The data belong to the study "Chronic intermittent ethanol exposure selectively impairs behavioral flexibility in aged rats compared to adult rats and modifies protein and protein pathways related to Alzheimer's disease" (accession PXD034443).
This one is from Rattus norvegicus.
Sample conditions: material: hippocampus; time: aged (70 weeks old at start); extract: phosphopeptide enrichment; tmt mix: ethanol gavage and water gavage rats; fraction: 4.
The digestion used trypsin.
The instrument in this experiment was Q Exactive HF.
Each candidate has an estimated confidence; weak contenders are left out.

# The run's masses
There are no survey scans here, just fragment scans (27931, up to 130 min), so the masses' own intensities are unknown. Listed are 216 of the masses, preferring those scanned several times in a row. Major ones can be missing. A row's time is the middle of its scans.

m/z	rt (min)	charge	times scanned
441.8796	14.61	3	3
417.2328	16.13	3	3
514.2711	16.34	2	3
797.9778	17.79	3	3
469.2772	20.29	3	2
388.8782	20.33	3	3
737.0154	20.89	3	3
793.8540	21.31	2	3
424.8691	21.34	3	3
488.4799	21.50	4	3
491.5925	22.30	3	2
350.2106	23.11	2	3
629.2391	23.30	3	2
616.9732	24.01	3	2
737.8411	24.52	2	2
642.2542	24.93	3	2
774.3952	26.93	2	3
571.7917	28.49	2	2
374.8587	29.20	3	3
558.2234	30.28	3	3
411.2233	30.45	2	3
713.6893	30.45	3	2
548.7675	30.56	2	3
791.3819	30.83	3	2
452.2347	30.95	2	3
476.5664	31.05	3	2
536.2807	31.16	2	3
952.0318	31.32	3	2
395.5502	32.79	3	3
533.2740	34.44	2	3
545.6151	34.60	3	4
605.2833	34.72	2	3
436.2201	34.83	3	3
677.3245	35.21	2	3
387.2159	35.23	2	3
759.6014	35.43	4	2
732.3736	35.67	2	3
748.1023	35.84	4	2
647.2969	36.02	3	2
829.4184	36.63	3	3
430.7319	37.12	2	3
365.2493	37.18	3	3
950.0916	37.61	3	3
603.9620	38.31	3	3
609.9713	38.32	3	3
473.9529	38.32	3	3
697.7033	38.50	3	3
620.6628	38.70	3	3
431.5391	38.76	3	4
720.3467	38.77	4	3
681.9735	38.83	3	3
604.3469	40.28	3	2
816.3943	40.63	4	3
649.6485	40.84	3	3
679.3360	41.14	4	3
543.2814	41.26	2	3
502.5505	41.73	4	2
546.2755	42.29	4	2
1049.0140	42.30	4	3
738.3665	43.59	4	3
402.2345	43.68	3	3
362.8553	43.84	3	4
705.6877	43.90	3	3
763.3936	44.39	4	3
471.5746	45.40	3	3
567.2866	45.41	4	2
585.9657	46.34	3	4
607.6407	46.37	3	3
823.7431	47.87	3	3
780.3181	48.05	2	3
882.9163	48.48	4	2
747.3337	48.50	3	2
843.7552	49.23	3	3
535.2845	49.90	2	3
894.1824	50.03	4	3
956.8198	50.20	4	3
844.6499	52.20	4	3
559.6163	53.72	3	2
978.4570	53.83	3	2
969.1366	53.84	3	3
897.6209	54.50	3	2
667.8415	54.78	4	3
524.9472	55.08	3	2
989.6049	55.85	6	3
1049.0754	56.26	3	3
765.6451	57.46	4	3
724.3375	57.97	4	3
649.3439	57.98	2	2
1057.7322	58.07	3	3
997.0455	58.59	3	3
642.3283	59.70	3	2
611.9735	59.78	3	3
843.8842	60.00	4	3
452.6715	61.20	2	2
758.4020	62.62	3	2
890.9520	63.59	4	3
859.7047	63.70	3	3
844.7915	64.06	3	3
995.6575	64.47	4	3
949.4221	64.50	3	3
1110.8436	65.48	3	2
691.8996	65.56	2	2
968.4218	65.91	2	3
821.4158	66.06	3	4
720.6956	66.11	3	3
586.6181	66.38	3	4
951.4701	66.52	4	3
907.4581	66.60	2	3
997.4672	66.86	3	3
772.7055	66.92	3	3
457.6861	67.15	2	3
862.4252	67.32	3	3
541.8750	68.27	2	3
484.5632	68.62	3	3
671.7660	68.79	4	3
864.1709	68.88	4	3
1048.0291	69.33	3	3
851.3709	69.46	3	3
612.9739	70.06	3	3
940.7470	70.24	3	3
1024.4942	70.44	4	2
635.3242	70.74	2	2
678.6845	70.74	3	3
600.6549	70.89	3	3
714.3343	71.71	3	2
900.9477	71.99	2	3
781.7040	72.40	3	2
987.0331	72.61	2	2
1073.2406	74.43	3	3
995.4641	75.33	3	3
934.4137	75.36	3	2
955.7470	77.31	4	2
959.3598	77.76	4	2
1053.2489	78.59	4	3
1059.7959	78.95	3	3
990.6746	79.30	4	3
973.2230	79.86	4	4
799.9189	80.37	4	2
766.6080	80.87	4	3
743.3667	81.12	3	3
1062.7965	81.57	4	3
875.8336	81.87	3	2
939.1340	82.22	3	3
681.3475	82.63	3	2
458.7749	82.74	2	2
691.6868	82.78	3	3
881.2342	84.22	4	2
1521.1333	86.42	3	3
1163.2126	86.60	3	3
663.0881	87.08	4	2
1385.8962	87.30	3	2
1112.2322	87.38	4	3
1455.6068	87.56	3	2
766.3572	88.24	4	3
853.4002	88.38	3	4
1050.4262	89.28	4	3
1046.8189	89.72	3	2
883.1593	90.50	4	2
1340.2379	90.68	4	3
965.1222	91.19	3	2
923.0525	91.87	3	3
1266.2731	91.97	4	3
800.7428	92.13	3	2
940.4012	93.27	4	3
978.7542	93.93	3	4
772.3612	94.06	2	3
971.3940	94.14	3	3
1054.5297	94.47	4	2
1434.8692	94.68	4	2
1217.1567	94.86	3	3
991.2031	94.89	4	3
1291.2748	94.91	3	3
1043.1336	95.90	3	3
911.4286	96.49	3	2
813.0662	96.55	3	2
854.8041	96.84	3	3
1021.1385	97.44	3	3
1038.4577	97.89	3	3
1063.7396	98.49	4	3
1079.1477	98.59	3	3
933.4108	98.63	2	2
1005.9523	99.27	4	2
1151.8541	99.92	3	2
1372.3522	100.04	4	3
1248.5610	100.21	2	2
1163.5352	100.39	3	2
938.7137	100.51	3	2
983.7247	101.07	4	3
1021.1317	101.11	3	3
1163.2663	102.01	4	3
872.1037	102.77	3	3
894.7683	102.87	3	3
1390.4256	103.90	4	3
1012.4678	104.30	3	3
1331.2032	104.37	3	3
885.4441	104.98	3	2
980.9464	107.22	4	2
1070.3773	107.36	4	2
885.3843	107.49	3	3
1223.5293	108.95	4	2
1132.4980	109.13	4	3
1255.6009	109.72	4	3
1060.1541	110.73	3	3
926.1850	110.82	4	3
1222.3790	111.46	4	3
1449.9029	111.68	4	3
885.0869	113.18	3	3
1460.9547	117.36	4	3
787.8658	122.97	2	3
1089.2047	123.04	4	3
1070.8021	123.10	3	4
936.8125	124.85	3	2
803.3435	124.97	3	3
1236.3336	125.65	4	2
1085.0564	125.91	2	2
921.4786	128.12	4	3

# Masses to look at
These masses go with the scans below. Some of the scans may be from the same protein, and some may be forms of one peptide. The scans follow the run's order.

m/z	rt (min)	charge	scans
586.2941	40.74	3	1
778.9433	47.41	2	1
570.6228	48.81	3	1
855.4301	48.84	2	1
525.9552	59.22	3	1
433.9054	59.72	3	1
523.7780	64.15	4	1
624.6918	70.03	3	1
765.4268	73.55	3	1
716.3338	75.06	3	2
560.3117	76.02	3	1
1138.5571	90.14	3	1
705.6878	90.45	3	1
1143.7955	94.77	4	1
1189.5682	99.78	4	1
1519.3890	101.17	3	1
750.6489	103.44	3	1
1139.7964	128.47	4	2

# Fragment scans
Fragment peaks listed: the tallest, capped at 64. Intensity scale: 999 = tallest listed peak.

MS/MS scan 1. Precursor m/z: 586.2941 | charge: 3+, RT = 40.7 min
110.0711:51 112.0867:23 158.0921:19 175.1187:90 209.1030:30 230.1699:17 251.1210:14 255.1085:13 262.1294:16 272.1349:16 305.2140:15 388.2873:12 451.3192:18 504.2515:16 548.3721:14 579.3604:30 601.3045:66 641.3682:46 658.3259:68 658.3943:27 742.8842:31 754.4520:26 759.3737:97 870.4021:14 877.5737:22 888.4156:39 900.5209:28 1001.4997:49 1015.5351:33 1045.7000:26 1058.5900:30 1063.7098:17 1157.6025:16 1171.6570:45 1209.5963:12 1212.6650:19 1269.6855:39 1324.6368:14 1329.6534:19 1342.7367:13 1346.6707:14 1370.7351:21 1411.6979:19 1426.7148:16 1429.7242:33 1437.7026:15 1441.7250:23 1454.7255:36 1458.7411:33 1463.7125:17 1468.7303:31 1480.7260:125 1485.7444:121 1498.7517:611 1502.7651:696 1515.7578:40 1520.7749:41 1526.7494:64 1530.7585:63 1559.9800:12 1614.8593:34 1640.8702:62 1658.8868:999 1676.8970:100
First choice: [TMTpro]-GAS[Phospho]RLETGPGGTNR
Certainty: 99%
Next best: n/a
From: NHS-like 2 (Nhsl2, A0ABK0LAX7)
Annotation: immonium R-NH3 at 112.0867; y1-NH3 at 158.0921; y1 at 175.1187; y2-NH3 at 272.1349; whole tag at 305.2140; y5 at 504.2515; y6 at 601.3045; y7 at 658.3259; b4-H3PO4 at 658.3943; b13-H3PO4++ at 742.8842; y8 at 759.3737; y9-H2O at 870.4021; y9 at 888.4156; b6-H3PO4 at 900.5209; y10 at 1001.4997; b8-H3PO4 at 1058.5900; y11 at 1157.6025; b10-H3PO4 at 1212.6650; b11-H3PO4 at 1269.6855; b12-H3PO4 at 1370.7351

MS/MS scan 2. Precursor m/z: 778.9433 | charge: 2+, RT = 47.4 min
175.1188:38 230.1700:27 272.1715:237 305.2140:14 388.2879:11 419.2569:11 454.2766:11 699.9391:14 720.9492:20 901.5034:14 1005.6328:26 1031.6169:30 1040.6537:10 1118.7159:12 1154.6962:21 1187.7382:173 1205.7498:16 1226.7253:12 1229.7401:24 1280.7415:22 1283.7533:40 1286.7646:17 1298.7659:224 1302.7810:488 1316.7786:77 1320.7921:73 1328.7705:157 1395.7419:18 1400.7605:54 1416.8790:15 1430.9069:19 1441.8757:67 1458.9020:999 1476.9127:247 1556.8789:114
First choice: [TMTpro]-GGPGK[TMTpro]LS[Phospho]PR
Certainty: 99%
Next best: n/a
From: TP53-binding protein 1 (Tp53bp1, F1M842)
Annotation: y1 at 175.1188; y2 at 272.1715; whole tag at 305.2140; b2 at 419.2569; y4-H3PO4 at 454.2766; b5 at 1005.6328; y7-H3PO4 at 1040.6537; b6 at 1118.7159; b7-H3PO4 at 1187.7382; precursor at 1556.8789

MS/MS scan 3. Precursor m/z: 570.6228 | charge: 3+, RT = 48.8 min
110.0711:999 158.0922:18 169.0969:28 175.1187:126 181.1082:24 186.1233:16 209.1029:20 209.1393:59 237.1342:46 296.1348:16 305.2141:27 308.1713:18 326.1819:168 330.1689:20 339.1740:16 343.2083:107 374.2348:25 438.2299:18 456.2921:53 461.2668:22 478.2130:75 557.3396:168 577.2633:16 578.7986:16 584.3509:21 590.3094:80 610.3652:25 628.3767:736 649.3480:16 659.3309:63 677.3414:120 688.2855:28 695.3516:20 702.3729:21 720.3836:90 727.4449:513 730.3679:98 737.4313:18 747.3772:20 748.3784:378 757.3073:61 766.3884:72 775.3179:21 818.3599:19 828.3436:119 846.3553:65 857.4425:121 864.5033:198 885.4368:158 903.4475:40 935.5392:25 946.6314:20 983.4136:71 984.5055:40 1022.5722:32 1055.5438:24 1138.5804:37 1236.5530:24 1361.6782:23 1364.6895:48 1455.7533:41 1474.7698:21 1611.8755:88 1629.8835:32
First choice: [TMTpro]-S[Phospho]SESAHVATLPAR
Certainty: 70%
Next best: [TMTpro]-SS[Phospho]ESAHVATLPAR (30%)
The peaks do not settle the modification site.
From: Spectrin beta chain, non-erythrocytic 2 (Sptbn2, Q9QWN8)
Annotation for the leading candidate: immonium H at 110.0711; y1-NH3 at 158.0922; PA internal at 169.0969; y1 at 175.1187; AH-CO internal at 181.1082; AH internal at 209.1029; HV-CO internal at 209.1393; HV internal at 237.1342; SAH internal at 296.1348; whole tag at 305.2141; AHV internal at 308.1713; y3-NH3 at 326.1819; y3 at 343.2083; y4 at 456.2921; b2-H3PO4 at 461.2668; y5 at 557.3396; b8++ at 577.2633; b9-H3PO4++ at 578.7986; b3-H3PO4 at 590.3094; y6-H2O at 610.3652; y6 at 628.3767; b4-H3PO4 at 677.3414; b3 at 688.2855; y7 at 727.4449; b5-H3PO4 at 748.3784; b4-H2O at 757.3073; b4 at 775.3179; a5 at 818.3599; b5-H2O at 828.3436; b5 at 846.3553; y8 at 864.5033; b6-H3PO4 at 885.4368; y9 at 935.5392; b6 at 983.4136; b7-H3PO4 at 984.5055; y10 at 1022.5722; b8-H3PO4 at 1055.5438; b9-H2O at 1236.5530

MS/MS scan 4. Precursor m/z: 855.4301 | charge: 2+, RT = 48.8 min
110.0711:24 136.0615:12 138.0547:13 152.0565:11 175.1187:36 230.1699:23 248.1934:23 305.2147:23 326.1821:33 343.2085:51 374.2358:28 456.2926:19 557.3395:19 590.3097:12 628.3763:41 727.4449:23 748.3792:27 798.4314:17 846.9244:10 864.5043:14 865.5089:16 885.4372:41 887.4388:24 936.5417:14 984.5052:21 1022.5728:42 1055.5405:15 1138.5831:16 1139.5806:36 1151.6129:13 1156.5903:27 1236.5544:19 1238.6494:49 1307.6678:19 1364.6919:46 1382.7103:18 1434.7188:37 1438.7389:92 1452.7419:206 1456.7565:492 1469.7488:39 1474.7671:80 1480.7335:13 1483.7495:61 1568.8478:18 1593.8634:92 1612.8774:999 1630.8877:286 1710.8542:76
First choice: [TMTpro]-S[Phospho]SESAHVATLPAR
Certainty: 99%
Next best: n/a
From: Spectrin beta chain, non-erythrocytic 2 (Sptbn2, Q9QWN8)
Annotation: immonium H at 110.0711; y1 at 175.1187; whole tag at 305.2147; y3-NH3 at 326.1821; y3 at 343.2085; y4 at 456.2926; y5 at 557.3395; b3-H3PO4 at 590.3097; y6 at 628.3763; y7 at 727.4449; b5-H3PO4 at 748.3792; precursor-NH3++ at 846.9244; y8 at 864.5043; b6-H3PO4 at 885.4372; b7-H3PO4 at 984.5052; y10 at 1022.5728; b8-H3PO4 at 1055.5405; y11 at 1151.6129; b9-H3PO4 at 1156.5903; b9-H2O at 1236.5544; y12 at 1238.6494

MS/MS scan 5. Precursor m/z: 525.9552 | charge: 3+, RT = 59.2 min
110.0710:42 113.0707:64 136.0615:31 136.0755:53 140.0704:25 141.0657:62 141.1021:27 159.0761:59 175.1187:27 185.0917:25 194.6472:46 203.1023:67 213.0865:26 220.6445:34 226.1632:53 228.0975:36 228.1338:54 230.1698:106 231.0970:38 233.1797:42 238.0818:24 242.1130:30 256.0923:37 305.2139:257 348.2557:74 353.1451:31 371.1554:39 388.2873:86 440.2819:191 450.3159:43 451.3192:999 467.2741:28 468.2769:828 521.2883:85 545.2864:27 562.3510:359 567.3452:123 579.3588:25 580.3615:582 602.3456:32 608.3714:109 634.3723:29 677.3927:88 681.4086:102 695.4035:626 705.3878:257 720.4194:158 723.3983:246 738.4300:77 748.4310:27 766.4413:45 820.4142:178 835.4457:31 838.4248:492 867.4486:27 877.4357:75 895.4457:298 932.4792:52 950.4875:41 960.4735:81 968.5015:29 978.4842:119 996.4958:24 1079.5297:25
First choice: [TMTpro]-YVS[Dehydrated]SDGTEK[TMTpro]
Certainty: 45%
Next best: [TMTpro]-YVSS[Dehydrated]DGTEK[TMTpro] (45%)
The peaks do not settle the modification site.
From: Ankyrin 2 (Ank2, A0A0G2KAS9)
Annotation for the leading candidate: immonium Y at 136.0755; GT-H2O internal at 141.0657; GT internal at 159.0761; TE-CO internal at 203.1023; TE-H2O internal at 213.0865; y1++ at 226.1632; TE internal at 231.0970; whole tag at 305.2139; VS[Dehydrated]SD internal at 371.1554; a1 at 440.2819; y1 at 451.3192; b1 at 468.2769; y2-H2O at 562.3510; b2 at 567.3452; y2 at 580.3615; a3 at 608.3714; y3 at 681.4086; a4 at 695.4035; b4-H2O at 705.3878; y4-H2O at 720.4194; b4 at 723.3983; y4 at 738.4300; b5-H2O at 820.4142; y5-H2O at 835.4457; b5 at 838.4248; a6 at 867.4486; b6-H2O at 877.4357; b6 at 895.4457; a7 at 968.5015; b7-H2O at 978.4842; b7 at 996.4958

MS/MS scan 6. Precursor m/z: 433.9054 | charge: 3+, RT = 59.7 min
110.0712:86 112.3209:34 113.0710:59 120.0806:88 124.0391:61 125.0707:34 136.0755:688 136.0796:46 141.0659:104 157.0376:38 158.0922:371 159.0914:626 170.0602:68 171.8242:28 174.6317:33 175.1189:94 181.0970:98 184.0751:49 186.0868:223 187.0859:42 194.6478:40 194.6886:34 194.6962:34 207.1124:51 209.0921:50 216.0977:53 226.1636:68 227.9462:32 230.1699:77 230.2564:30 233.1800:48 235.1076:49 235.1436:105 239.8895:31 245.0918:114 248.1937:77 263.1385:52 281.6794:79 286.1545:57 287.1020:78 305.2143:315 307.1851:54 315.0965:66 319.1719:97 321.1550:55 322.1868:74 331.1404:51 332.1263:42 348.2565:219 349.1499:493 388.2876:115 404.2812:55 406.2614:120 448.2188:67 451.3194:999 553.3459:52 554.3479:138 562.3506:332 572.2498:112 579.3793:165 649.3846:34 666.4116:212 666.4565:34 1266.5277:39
First choice: NAYVWSQK[TMTpro]
Certainty: 99%
Next best: n/a
From: Actin-related protein 2/3 complex subunit 1A (Arpc1a, Q99PD4)
Annotation: immonium Y at 136.0755; a2 at 158.0922; immonium W at 159.0914; b2 at 186.0868; AY-CO internal at 207.1124; SQ internal at 216.0977; y1++ at 226.1636; AY internal at 235.1076; YV-CO internal at 235.1436; YV internal at 263.1385; y2-NH3++ at 281.6794; VW internal at 286.1545; whole tag at 305.2143; a3 at 321.1550; b3-H2O at 331.1404; b3-NH3 at 332.1263; b3 at 349.1499; b4 at 448.2188; y1 at 451.3194; y2-NH3 at 562.3506; y2 at 579.3793; y3-NH3 at 649.3846; y3 at 666.4116

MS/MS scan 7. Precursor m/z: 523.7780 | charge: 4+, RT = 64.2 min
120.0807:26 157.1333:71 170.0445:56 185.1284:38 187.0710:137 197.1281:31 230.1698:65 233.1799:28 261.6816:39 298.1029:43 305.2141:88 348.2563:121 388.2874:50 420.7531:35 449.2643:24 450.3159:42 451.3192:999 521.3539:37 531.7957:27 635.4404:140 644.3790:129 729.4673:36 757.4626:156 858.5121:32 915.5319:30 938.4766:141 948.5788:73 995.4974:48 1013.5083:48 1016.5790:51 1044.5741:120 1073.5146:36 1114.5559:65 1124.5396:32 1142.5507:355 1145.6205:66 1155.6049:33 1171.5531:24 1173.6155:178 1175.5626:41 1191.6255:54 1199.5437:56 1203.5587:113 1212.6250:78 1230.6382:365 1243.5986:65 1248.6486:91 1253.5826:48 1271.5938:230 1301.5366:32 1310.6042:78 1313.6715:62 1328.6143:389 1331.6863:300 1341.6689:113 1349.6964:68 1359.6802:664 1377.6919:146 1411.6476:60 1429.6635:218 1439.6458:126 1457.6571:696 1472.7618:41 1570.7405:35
First choice: [TMTpro]-RNS[Phospho]LTGEEGELAK[TMTpro]
Certainty: 98%
Next best: n/a
From: Sphingosine-1-phosphate phosphatase 1 (Sgpp1, Q99P55)
Annotation: LA-CO internal at 157.1333; LA internal at 185.1284; GE internal at 187.0710; y2++ at 261.6816; whole tag at 305.2141; y1 at 451.3192; y3 at 635.4404; b3-H3PO4 at 644.3790; b4-H3PO4 at 757.4626; b5-H3PO4 at 858.5121; b6-H3PO4 at 915.5319; b5-H2O at 938.4766; b6-H2O at 995.4974; b6 at 1013.5083; b7-H3PO4 at 1044.5741; a7 at 1114.5559; b7-H2O at 1124.5396; b7 at 1142.5507; b8-H3PO4 at 1173.6155; b9-H3PO4 at 1230.6382; a8 at 1243.5986; b8-H2O at 1253.5826; b8 at 1271.5938; b9-H2O at 1310.6042; b9 at 1328.6143; b10-H3PO4 at 1359.6802; a10 at 1429.6635; b10-H2O at 1439.6458; b10 at 1457.6571; b11-H3PO4 at 1472.7618; b11 at 1570.7405

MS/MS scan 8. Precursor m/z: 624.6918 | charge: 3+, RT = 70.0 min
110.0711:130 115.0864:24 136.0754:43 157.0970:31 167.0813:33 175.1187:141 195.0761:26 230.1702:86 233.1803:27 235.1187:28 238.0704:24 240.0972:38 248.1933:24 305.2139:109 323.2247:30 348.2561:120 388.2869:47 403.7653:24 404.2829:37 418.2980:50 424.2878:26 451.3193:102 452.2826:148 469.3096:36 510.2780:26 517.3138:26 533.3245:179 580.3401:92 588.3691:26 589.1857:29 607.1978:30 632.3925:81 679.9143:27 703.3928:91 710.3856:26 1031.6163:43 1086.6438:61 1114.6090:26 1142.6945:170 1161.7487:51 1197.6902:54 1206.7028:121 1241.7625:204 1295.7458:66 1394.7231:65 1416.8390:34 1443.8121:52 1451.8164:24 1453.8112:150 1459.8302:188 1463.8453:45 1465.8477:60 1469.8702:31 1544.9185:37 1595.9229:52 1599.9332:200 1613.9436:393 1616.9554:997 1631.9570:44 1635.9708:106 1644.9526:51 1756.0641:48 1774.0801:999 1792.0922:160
First choice: [TMTpro]-LDVPK[TMTpro]QS[Phospho]IQR
Certainty: 90%
Next best: n/a
From: Actin-related protein 2/3 complex subunit 1A (Arpc1a, Q99PD4)
Annotation: y1 at 175.1187; whole tag at 305.2139; b1 at 418.2980; b2 at 533.3245; b3 at 632.3925; b7-H3PO4++ at 679.9143; y7-H3PO4 at 1142.6945; b5 at 1161.7487; y8-H3PO4 at 1241.7625

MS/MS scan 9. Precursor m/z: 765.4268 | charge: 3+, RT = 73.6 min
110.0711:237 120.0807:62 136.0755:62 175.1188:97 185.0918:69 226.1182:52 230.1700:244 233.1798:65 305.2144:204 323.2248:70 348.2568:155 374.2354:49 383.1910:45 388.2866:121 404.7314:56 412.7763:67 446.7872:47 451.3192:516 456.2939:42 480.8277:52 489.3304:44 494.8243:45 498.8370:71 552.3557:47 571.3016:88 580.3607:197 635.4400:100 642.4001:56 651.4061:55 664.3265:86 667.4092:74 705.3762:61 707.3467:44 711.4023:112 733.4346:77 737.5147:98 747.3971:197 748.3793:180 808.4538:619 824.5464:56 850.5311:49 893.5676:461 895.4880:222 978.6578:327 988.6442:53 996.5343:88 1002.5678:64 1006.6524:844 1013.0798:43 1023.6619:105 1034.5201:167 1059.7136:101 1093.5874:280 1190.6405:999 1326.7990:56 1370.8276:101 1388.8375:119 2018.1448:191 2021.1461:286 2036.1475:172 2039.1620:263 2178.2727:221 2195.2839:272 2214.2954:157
First choice: [TMTpro]-K[TMTpro]SS[Phospho]LPPTSPMEK[TMTpro]
Certainty: 99%
Next best: n/a
From: NHS-like 2 (Nhsl2, A0ABK0LAX7)
Annotation: SP internal at 185.0918; whole tag at 305.2144; PPTS internal at 383.1910; y4++ at 404.7314; b2++ at 412.7763; y1 at 451.3192; b5-H3PO4++ at 552.3557; y2 at 580.3607; b7-H3PO4++ at 651.4061; y3 at 711.4023; b1 at 737.5147; y4 at 808.4538; b2 at 824.5464; b3-H3PO4 at 893.5676; y5 at 895.4880; y6 at 996.5343; b4-H3PO4 at 1006.6524; y7 at 1093.5874; y8 at 1190.6405; b8-H3PO4 at 1388.8375

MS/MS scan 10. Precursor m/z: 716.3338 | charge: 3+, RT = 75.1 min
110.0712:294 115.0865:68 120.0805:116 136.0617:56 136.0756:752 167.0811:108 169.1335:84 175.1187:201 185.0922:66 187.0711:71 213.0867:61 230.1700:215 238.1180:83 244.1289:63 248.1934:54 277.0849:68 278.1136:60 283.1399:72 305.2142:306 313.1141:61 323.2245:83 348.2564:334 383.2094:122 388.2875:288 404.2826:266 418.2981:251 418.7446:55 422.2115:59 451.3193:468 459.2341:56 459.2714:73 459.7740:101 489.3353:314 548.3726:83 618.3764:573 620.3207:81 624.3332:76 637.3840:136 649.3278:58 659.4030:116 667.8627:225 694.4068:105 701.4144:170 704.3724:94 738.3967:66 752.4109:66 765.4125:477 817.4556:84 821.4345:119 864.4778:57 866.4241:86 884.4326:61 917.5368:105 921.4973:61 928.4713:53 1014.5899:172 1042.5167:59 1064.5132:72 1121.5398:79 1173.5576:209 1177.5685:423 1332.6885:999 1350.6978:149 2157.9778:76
First choice: [TMTpro]-LAEM[Oxidation]YGGGES[Phospho]DK[TMTpro]DA
Certainty: 99%
Next best: n/a
From: Cadherin 10 (Cdh10, F1LR98)
Annotation: immonium Y at 136.0756; y2-H2O at 187.0711; YGG internal at 278.1136; whole tag at 305.2142; b1 at 418.2981; b2 at 489.3353; b3 at 618.3764; y3 at 637.3840; b4-CH4SO at 701.4144; y4 at 752.4109; b4 at 765.4125; y5-H3PO4 at 821.4345; b5-CH4SO at 864.4778; b6-CH4SO at 921.4973; b5 at 928.4713; b7 at 1042.5167; y8-H3PO4 at 1064.5132; y9-H3PO4 at 1121.5398

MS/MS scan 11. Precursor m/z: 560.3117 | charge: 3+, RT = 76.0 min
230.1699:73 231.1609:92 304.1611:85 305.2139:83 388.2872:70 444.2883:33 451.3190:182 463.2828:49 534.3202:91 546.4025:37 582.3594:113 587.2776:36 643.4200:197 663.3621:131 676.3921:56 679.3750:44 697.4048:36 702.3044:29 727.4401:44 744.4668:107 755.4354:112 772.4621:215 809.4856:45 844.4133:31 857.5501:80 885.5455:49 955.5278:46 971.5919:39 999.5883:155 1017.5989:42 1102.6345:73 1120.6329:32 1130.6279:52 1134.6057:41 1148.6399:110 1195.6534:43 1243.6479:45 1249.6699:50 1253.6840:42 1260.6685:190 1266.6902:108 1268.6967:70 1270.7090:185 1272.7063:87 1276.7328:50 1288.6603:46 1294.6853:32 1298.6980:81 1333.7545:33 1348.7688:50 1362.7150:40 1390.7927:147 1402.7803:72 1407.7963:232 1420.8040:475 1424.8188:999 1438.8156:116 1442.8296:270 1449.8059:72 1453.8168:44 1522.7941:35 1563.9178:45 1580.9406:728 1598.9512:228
First choice: [TMTpro]-RIS[Phospho]ELNMK[TMTpro]
Certainty: 99%
Next best: n/a
From: Voltage-dependent L-type calcium channel subunit alpha-1D (Cacna1d, P27732)
Annotation: b1++ at 231.1609; whole tag at 305.2139; y1 at 451.3190; a2 at 546.4025; y2 at 582.3594; b3-H3PO4 at 643.4200; y3-NH3 at 679.3750; b4-H3PO4 at 772.4621; y4 at 809.4856; b5-H3PO4 at 885.5455; b6-H3PO4 at 999.5883; y7-H3PO4 at 1120.6329; b7-H3PO4 at 1130.6279

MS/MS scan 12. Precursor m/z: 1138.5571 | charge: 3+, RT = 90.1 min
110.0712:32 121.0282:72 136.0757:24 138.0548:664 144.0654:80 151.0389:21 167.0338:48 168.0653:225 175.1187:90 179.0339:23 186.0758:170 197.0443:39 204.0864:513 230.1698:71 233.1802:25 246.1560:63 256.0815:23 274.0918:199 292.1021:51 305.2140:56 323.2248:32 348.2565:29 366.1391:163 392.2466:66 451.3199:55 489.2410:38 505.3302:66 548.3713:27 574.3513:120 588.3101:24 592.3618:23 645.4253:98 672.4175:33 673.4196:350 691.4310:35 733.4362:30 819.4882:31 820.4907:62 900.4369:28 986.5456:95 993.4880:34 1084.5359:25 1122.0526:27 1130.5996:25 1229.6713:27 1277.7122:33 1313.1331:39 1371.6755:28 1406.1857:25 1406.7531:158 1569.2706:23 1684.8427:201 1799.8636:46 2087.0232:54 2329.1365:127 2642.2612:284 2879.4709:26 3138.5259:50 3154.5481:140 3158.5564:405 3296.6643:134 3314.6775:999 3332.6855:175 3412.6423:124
First choice: [TMTpro]-SLSVPT[Phospho]DSGVTSVDYDEEQK[TMTpro]VNEAR
Certainty: 85%
Next best: [TMTpro]-SLSVPTDS[Phospho]GVTSVDYDEEQK[TMTpro]VNEAR (15%)
The peaks do not settle the modification site.
From: NHS-like 2 (Nhsl2, A0ABK0LAX7)
Annotation for the leading candidate: immonium Y at 136.0757; y1 at 175.1187; y2 at 246.1560; whole tag at 305.2140; b1 at 392.2466; y4 at 489.2410; b2 at 505.3302; b3-H2O at 574.3513; y5 at 588.3101; b3 at 592.3618; b4-H2O at 673.4196; b4 at 691.4310; y12++ at 900.4369; b7-H3PO4 at 986.5456; y14++ at 993.4880; y17++ at 1122.0526; b9-H3PO4 at 1130.5996; b10-H3PO4 at 1229.6713; y8 at 1277.7122; y21-H3PO4++ at 1313.1331; y23-H3PO4++ at 1406.1857; y9 at 1406.7531; y11 at 1684.8427; y12 at 1799.8636; y15 at 2087.0232

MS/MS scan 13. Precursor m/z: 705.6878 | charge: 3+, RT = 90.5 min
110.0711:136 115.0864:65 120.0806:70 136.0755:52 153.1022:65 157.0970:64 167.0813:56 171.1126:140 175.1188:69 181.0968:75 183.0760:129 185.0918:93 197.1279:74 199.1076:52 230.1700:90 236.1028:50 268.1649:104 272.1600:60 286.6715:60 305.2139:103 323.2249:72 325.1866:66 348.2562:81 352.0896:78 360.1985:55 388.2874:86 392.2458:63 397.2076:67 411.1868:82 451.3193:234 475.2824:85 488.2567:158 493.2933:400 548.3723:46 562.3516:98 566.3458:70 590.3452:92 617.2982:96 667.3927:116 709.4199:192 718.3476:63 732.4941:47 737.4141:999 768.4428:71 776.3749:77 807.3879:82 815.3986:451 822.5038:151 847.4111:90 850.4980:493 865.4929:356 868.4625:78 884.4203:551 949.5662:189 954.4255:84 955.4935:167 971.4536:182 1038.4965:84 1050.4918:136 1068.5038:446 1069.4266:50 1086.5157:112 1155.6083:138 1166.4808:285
First choice: [TMTpro]-STPFIVPSS[Phospho]PTEQGQR
Certainty: 95%
Next best: n/a
From: TP53-binding protein 1 (Tp53bp1, F1M842)
Annotation: immonium F at 120.0806; PS-CO internal at 157.0970; PS-H2O internal at 167.0813; TP-CO internal at 171.1126; y1 at 175.1188; TP-H2O internal at 181.0968; PS internal at 185.0918; VP internal at 197.1279; TP internal at 199.1076; whole tag at 305.2139; PSS[Phospho] internal at 352.0896; y3 at 360.1985; b1 at 392.2458; b2-H2O at 475.2824; y4 at 488.2567; b2 at 493.2933; a3 at 562.3516; b3 at 590.3452; y5 at 617.2982; a4 at 709.4199; y6 at 718.3476; b4 at 737.4141; y7 at 815.3986; a5 at 822.5038; b5 at 850.4980; y8-H3PO4 at 884.4203; b6 at 949.5662; y9-H3PO4 at 971.4536; y10-H3PO4 at 1068.5038; y9 at 1069.4266; y10 at 1166.4808

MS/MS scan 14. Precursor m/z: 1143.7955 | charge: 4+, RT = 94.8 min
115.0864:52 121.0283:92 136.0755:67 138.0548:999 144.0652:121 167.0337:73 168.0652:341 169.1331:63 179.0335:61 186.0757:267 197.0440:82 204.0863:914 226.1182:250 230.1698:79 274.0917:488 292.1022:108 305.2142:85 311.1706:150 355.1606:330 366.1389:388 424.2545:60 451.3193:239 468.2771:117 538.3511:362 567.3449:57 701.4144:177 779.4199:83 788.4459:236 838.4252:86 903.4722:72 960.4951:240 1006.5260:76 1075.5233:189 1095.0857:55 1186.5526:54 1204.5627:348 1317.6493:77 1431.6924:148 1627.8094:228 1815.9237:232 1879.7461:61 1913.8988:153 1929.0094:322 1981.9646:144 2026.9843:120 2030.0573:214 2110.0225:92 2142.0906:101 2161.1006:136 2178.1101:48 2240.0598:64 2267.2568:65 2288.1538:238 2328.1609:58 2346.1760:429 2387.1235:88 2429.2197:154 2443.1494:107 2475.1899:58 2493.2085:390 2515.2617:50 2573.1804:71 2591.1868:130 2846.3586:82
First choice: [TMTpro]-YVS[Phospho]SDGTEK[TMTpro]EEITMQGM[Oxidation]PQEPVNIEDGDSYSK[TMTpro]
Certainty: 40%
Next best: [TMTpro]-YVSS[Phospho]DGTEK[TMTpro]EEITMQGM[Oxidation]PQEPVNIEDGDSYSK[TMTpro] (30%); [TMTpro]-YVS[Phospho]SDGTEK[TMTpro]EEITM[Oxidation]QGMPQEPVNIEDGDSYSK[TMTpro] (20%); [TMTpro]-YVSSDGT[Phospho]EK[TMTpro]EEITMQGM[Oxidation]PQEPVNIEDGDSYSK[TMTpro] (5%)
The peaks do not settle the modification site.
From: Ankyrin 2 (Ank2, A0A0G2KAS9)
Annotation for the leading candidate: immonium Y at 136.0755; PQ internal at 226.1182; whole tag at 305.2142; PVN internal at 311.1706; PQE internal at 355.1606; PVNI internal at 424.2545; y1 at 451.3193; b1 at 468.2771; y2 at 538.3511; b2 at 567.3449; y3 at 701.4144; b9-H3PO4++ at 779.4199; y4 at 788.4459; b5-H3PO4 at 838.4252; y5 at 903.4722; y6 at 960.4951; y7 at 1075.5233; y8-H2O at 1186.5526; y8 at 1204.5627; y9 at 1317.6493; y10 at 1431.6924; y12 at 1627.8094; b11-H3PO4 at 1815.9237; b11 at 1913.8988; b12-H3PO4 at 1929.0094; y15 at 1981.9646; b12 at 2026.9843; b13-H3PO4 at 2030.0573; b13-H2O at 2110.0225; b14-H3PO4 at 2161.1006; b16-H3PO4 at 2346.1760; b15 at 2387.1235; b17-H3PO4 at 2493.2085; b17-H2O at 2573.1804; b17 at 2591.1868

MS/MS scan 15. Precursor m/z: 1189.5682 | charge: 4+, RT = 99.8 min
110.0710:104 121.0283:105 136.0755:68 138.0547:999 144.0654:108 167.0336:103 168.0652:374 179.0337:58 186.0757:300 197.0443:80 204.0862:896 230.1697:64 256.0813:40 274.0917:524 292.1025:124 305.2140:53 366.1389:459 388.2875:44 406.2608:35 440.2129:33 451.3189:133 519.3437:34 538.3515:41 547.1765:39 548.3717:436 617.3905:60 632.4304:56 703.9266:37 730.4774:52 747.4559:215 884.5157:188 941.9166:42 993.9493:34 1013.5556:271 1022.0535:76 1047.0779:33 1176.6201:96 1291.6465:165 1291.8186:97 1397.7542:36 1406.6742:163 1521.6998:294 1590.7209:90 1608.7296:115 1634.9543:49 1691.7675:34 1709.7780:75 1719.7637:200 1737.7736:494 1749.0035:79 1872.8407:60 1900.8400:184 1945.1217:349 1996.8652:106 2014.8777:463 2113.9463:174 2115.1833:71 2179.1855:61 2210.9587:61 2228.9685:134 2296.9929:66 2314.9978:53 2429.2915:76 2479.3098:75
First choice: [TMTpro]-TLLDHEYDDDSEYNVDSYSM[Oxidation]PVNEVDK[TMTpro]ELS[Phospho]PK[TMTpro]
Certainty: 99%
Next best: n/a
From: Clavesin-2 (Clvs2, A6JUQ6)
Annotation: immonium H at 110.0710; immonium Y at 136.0755; whole tag at 305.2140; b1 at 406.2608; PVNE internal at 440.2129; y1 at 451.3189; b2 at 519.3437; y2 at 548.3717; y3-H3PO4 at 617.3905; b3 at 632.4304; y7-H3PO4++ at 703.9266; y4-H3PO4 at 730.4774; b4 at 747.4559; b5 at 884.5157; b13-H2O++ at 941.9166; b6 at 1013.5556; y12++ at 1022.0535; b7 at 1176.6201; b8 at 1291.6465; y6-H3PO4 at 1291.8186; b9 at 1406.6742; b10 at 1521.6998; b11-H2O at 1590.7209; b11 at 1608.7296; y9-H3PO4 at 1634.9543; a12 at 1709.7780; b12-H2O at 1719.7637; b12 at 1737.7736; y10-H3PO4 at 1749.0035; a13 at 1872.8407; b13 at 1900.8400; y12-H3PO4 at 1945.1217; b14-H2O at 1996.8652; b14 at 2014.8777; b15 at 2113.9463; y14-H3PO4 at 2179.1855; b16-H2O at 2210.9587; b16 at 2228.9685; y16-H3PO4 at 2429.2915

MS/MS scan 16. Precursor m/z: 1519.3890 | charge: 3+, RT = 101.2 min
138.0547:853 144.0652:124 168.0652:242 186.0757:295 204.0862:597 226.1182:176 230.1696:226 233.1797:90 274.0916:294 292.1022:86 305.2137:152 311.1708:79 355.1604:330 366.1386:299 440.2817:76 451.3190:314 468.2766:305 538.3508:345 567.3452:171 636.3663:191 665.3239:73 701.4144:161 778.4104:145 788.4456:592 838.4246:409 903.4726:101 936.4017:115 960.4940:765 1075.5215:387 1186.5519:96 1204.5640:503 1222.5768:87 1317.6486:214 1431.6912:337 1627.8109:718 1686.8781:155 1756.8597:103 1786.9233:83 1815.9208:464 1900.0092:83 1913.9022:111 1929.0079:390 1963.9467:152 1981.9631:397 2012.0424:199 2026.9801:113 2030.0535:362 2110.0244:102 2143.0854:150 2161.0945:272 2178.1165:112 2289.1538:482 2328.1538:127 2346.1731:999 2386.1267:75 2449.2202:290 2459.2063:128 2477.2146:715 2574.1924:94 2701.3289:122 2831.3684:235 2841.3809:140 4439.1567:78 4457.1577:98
First choice: [TMTpro]-YVS[Phospho]SDGTEK[TMTpro]EEITMQGMPQEPVNIEDGDSYSK[TMTpro]
Certainty: 75%
Next best: [TMTpro]-YVSS[Phospho]DGTEK[TMTpro]EEITMQGMPQEPVNIEDGDSYSK[TMTpro] (20%)
The peaks do not settle the modification site.
From: Ankyrin 2 (Ank2, A0A0G2KAS9)
Annotation for the leading candidate: PQ internal at 226.1182; whole tag at 305.2137; PVN internal at 311.1708; PQE internal at 355.1604; a1 at 440.2817; y1 at 451.3190; b1 at 468.2766; y2 at 538.3508; b2 at 567.3452; b3-H3PO4 at 636.3663; PQEPVN internal at 665.3239; y3 at 701.4144; y4 at 788.4456; b5-H3PO4 at 838.4246; y5 at 903.4726; b5 at 936.4017; y6 at 960.4940; y7 at 1075.5215; y8-H2O at 1186.5519; y8 at 1204.5640; b16++ at 1222.5768; y9 at 1317.6486; y10 at 1431.6912; y12 at 1627.8109; b10-H3PO4 at 1686.8781; y13 at 1756.8597; b11-H3PO4 at 1815.9208; b11 at 1913.9022; b12-H3PO4 at 1929.0079; y15-H2O at 1963.9467; y15 at 1981.9631; b12 at 2026.9801; b13-H3PO4 at 2030.0535; b13-H2O at 2110.0244; b14-H3PO4 at 2161.0945; b15-H3PO4 at 2289.1538; b16-H3PO4 at 2346.1731; b17-H3PO4 at 2477.2146; b20-H3PO4 at 2831.3684

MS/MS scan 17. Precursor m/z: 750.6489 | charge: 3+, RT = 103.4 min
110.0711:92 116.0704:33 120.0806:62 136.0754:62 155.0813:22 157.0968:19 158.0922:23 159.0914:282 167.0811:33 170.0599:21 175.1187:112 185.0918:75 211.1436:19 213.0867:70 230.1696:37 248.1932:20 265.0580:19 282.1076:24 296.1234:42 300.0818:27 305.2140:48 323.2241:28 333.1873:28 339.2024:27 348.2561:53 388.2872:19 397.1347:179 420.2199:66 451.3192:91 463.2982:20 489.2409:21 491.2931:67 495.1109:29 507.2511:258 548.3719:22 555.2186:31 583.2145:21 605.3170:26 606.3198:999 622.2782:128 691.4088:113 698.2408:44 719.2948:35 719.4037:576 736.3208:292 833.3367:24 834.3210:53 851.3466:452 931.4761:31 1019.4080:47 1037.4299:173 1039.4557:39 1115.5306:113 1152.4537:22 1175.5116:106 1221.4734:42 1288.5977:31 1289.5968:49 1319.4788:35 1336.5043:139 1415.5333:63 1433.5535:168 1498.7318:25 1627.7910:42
First choice: [TMTpro]-WDLPDS[Phospho]DWDNDSSSAR
Certainty: 99%
Next best: n/a
From: Spectrin beta chain, non-erythrocytic 2 (Sptbn2, Q9QWN8)
Annotation: y1-NH3 at 158.0922; immonium W at 159.0914; y1 at 175.1187; PD-CO internal at 185.0918; LP internal at 211.1436; PD internal at 213.0867; whole tag at 305.2140; y3 at 333.1873; y4 at 420.2199; a1 at 463.2982; y5-H2O at 489.2409; b1 at 491.2931; PDS[Phospho]D internal at 495.1109; y5 at 507.2511; b2 at 606.3198; y6 at 622.2782; a3 at 691.4088; y7-NH3 at 719.2948; b3 at 719.4037; y7 at 736.3208; y8-H2O at 833.3367; y8-NH3 at 834.3210; y8 at 851.3466; b5 at 931.4761; y9-H2O at 1019.4080; y9 at 1037.4299; b7-H3PO4 at 1115.5306; y10 at 1152.4537; y11-H3PO4 at 1221.4734; y12-H3PO4 at 1336.5043; y13-H3PO4 at 1433.5535

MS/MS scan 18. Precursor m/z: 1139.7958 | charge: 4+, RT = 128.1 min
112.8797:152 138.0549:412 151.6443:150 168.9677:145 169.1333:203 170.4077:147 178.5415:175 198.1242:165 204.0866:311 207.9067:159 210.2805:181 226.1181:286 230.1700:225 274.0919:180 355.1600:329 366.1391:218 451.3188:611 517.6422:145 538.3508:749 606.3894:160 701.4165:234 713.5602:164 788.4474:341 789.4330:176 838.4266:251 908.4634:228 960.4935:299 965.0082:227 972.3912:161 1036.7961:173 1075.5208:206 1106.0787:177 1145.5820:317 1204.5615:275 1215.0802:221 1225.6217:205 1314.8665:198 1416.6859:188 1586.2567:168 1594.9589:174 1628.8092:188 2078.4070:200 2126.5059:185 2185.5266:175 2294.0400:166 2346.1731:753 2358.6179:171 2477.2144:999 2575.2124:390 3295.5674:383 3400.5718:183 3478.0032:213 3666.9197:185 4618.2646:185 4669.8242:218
First choice: [TMTpro]-YVS[Phospho]SDGTEK[TMTpro]EEITMQGMPQEPVNIEDGDSYSK[TMTpro]
Certainty: 45%
Next best: [TMTpro]-YVSS[Phospho]DGTEK[TMTpro]EEITMQGMPQEPVNIEDGDSYSK[TMTpro] (40%); [TMTpro]-YVSSDGT[Phospho]EK[TMTpro]EEITMQGMPQEPVNIEDGDSYSK[TMTpro] (5%)
The peaks do not settle the modification site.
From: Ankyrin 2 (Ank2, A0A0G2KAS9)
Annotation for the leading candidate: PQ-CO internal at 198.1242; PQ internal at 226.1181; PQE internal at 355.1600; y1 at 451.3188; y2 at 538.3508; y3 at 701.4165; y4 at 788.4474; b5-H3PO4 at 838.4266; b11-H3PO4++ at 908.4634; y6 at 960.4935; b12-H3PO4++ at 965.0082; y7 at 1075.5208; y8 at 1204.5615; b16-H3PO4 at 2346.1731; b17-H3PO4 at 2477.2144; b17 at 2575.2124

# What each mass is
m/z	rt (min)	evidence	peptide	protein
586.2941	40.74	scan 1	[TMTpro]-GAS[Phospho]RLETGPGGTNR	Nhsl2
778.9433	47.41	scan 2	[TMTpro]-GGPGK[TMTpro]LS[Phospho]PR	Tp53bp1
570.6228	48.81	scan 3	[TMTpro]-S[Phospho]SESAHVATLPAR (site uncertain)	Sptbn2
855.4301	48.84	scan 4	[TMTpro]-S[Phospho]SESAHVATLPAR	Sptbn2
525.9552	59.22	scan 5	[TMTpro]-YVS[Dehydrated]SDGTEK[TMTpro] (site uncertain)	Ank2
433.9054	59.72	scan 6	NAYVWSQK[TMTpro]	Arpc1a
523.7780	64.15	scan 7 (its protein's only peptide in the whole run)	[TMTpro]-RNS[Phospho]LTGEEGELAK[TMTpro]	Sgpp1 (rests on one peptide)
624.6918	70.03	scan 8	[TMTpro]-LDVPK[TMTpro]QS[Phospho]IQR	Arpc1a
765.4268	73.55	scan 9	[TMTpro]-K[TMTpro]SS[Phospho]LPPTSPMEK[TMTpro]	Nhsl2
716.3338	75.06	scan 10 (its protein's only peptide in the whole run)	[TMTpro]-LAEM[Oxidation]YGGGES[Phospho]DK[TMTpro]DA	Cdh10 (rests on one peptide)
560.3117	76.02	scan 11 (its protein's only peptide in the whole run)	[TMTpro]-RIS[Phospho]ELNMK[TMTpro]	Cacna1d (rests on one peptide)
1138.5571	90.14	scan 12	[TMTpro]-SLSVPT[Phospho]DSGVTSVDYDEEQK[TMTpro]VNEAR (site uncertain)	Nhsl2
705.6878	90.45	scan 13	[TMTpro]-STPFIVPSS[Phospho]PTEQGQR	Tp53bp1
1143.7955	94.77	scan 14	[TMTpro]-YVS[Phospho]SDGTEK[TMTpro]EEITMQGM[Oxidation]PQEPVNIEDGDSYSK[TMTpro] (site uncertain)	Ank2
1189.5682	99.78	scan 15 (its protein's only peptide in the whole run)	[TMTpro]-TLLDHEYDDDSEYNVDSYSM[Oxidation]PVNEVDK[TMTpro]ELS[Phospho]PK[TMTpro]	Clvs2 (rests on one peptide)
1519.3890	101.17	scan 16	[TMTpro]-YVS[Phospho]SDGTEK[TMTpro]EEITMQGMPQEPVNIEDGDSYSK[TMTpro] (site uncertain)	Ank2
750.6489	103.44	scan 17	[TMTpro]-WDLPDS[Phospho]DWDNDSSSAR	Sptbn2
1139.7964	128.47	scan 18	[TMTpro]-YVS[Phospho]SDGTEK[TMTpro]EEITMQGMPQEPVNIEDGDSYSK[TMTpro] (site uncertain)	Ank2

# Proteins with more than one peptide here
- Scans 1, 9 and 12: 3 peptides of NHS-like 2 (Nhsl2, A0ABK0LAX7). These scans cover residues 502-515, 520-544 and 774-785 of its 1247 residues.
- Scans 2 and 13: 2 peptides of TP53-binding protein 1 (Tp53bp1, F1M842). These scans cover residues 376-391 and 1356-1364 of its 1972 residues.
- Scans 3, 4 and 17: 2 peptides of Spectrin beta chain, non-erythrocytic 2 (Sptbn2, Q9QWN8). These scans cover residues 26-41 and 2199-2211 of its 2388 residues.
- Scans 5, 14, 16 and 18: 2 peptides of Ankyrin 2 (Ank2, A0A0G2KAS9). These scans cover residues 3902-3933 of its 4013 residues.
- Scans 6 and 8: 2 peptides of Actin-related protein 2/3 complex subunit 1A (Arpc1a, Q99PD4). These scans cover residues 75-82 and 286-295 of its 370 residues.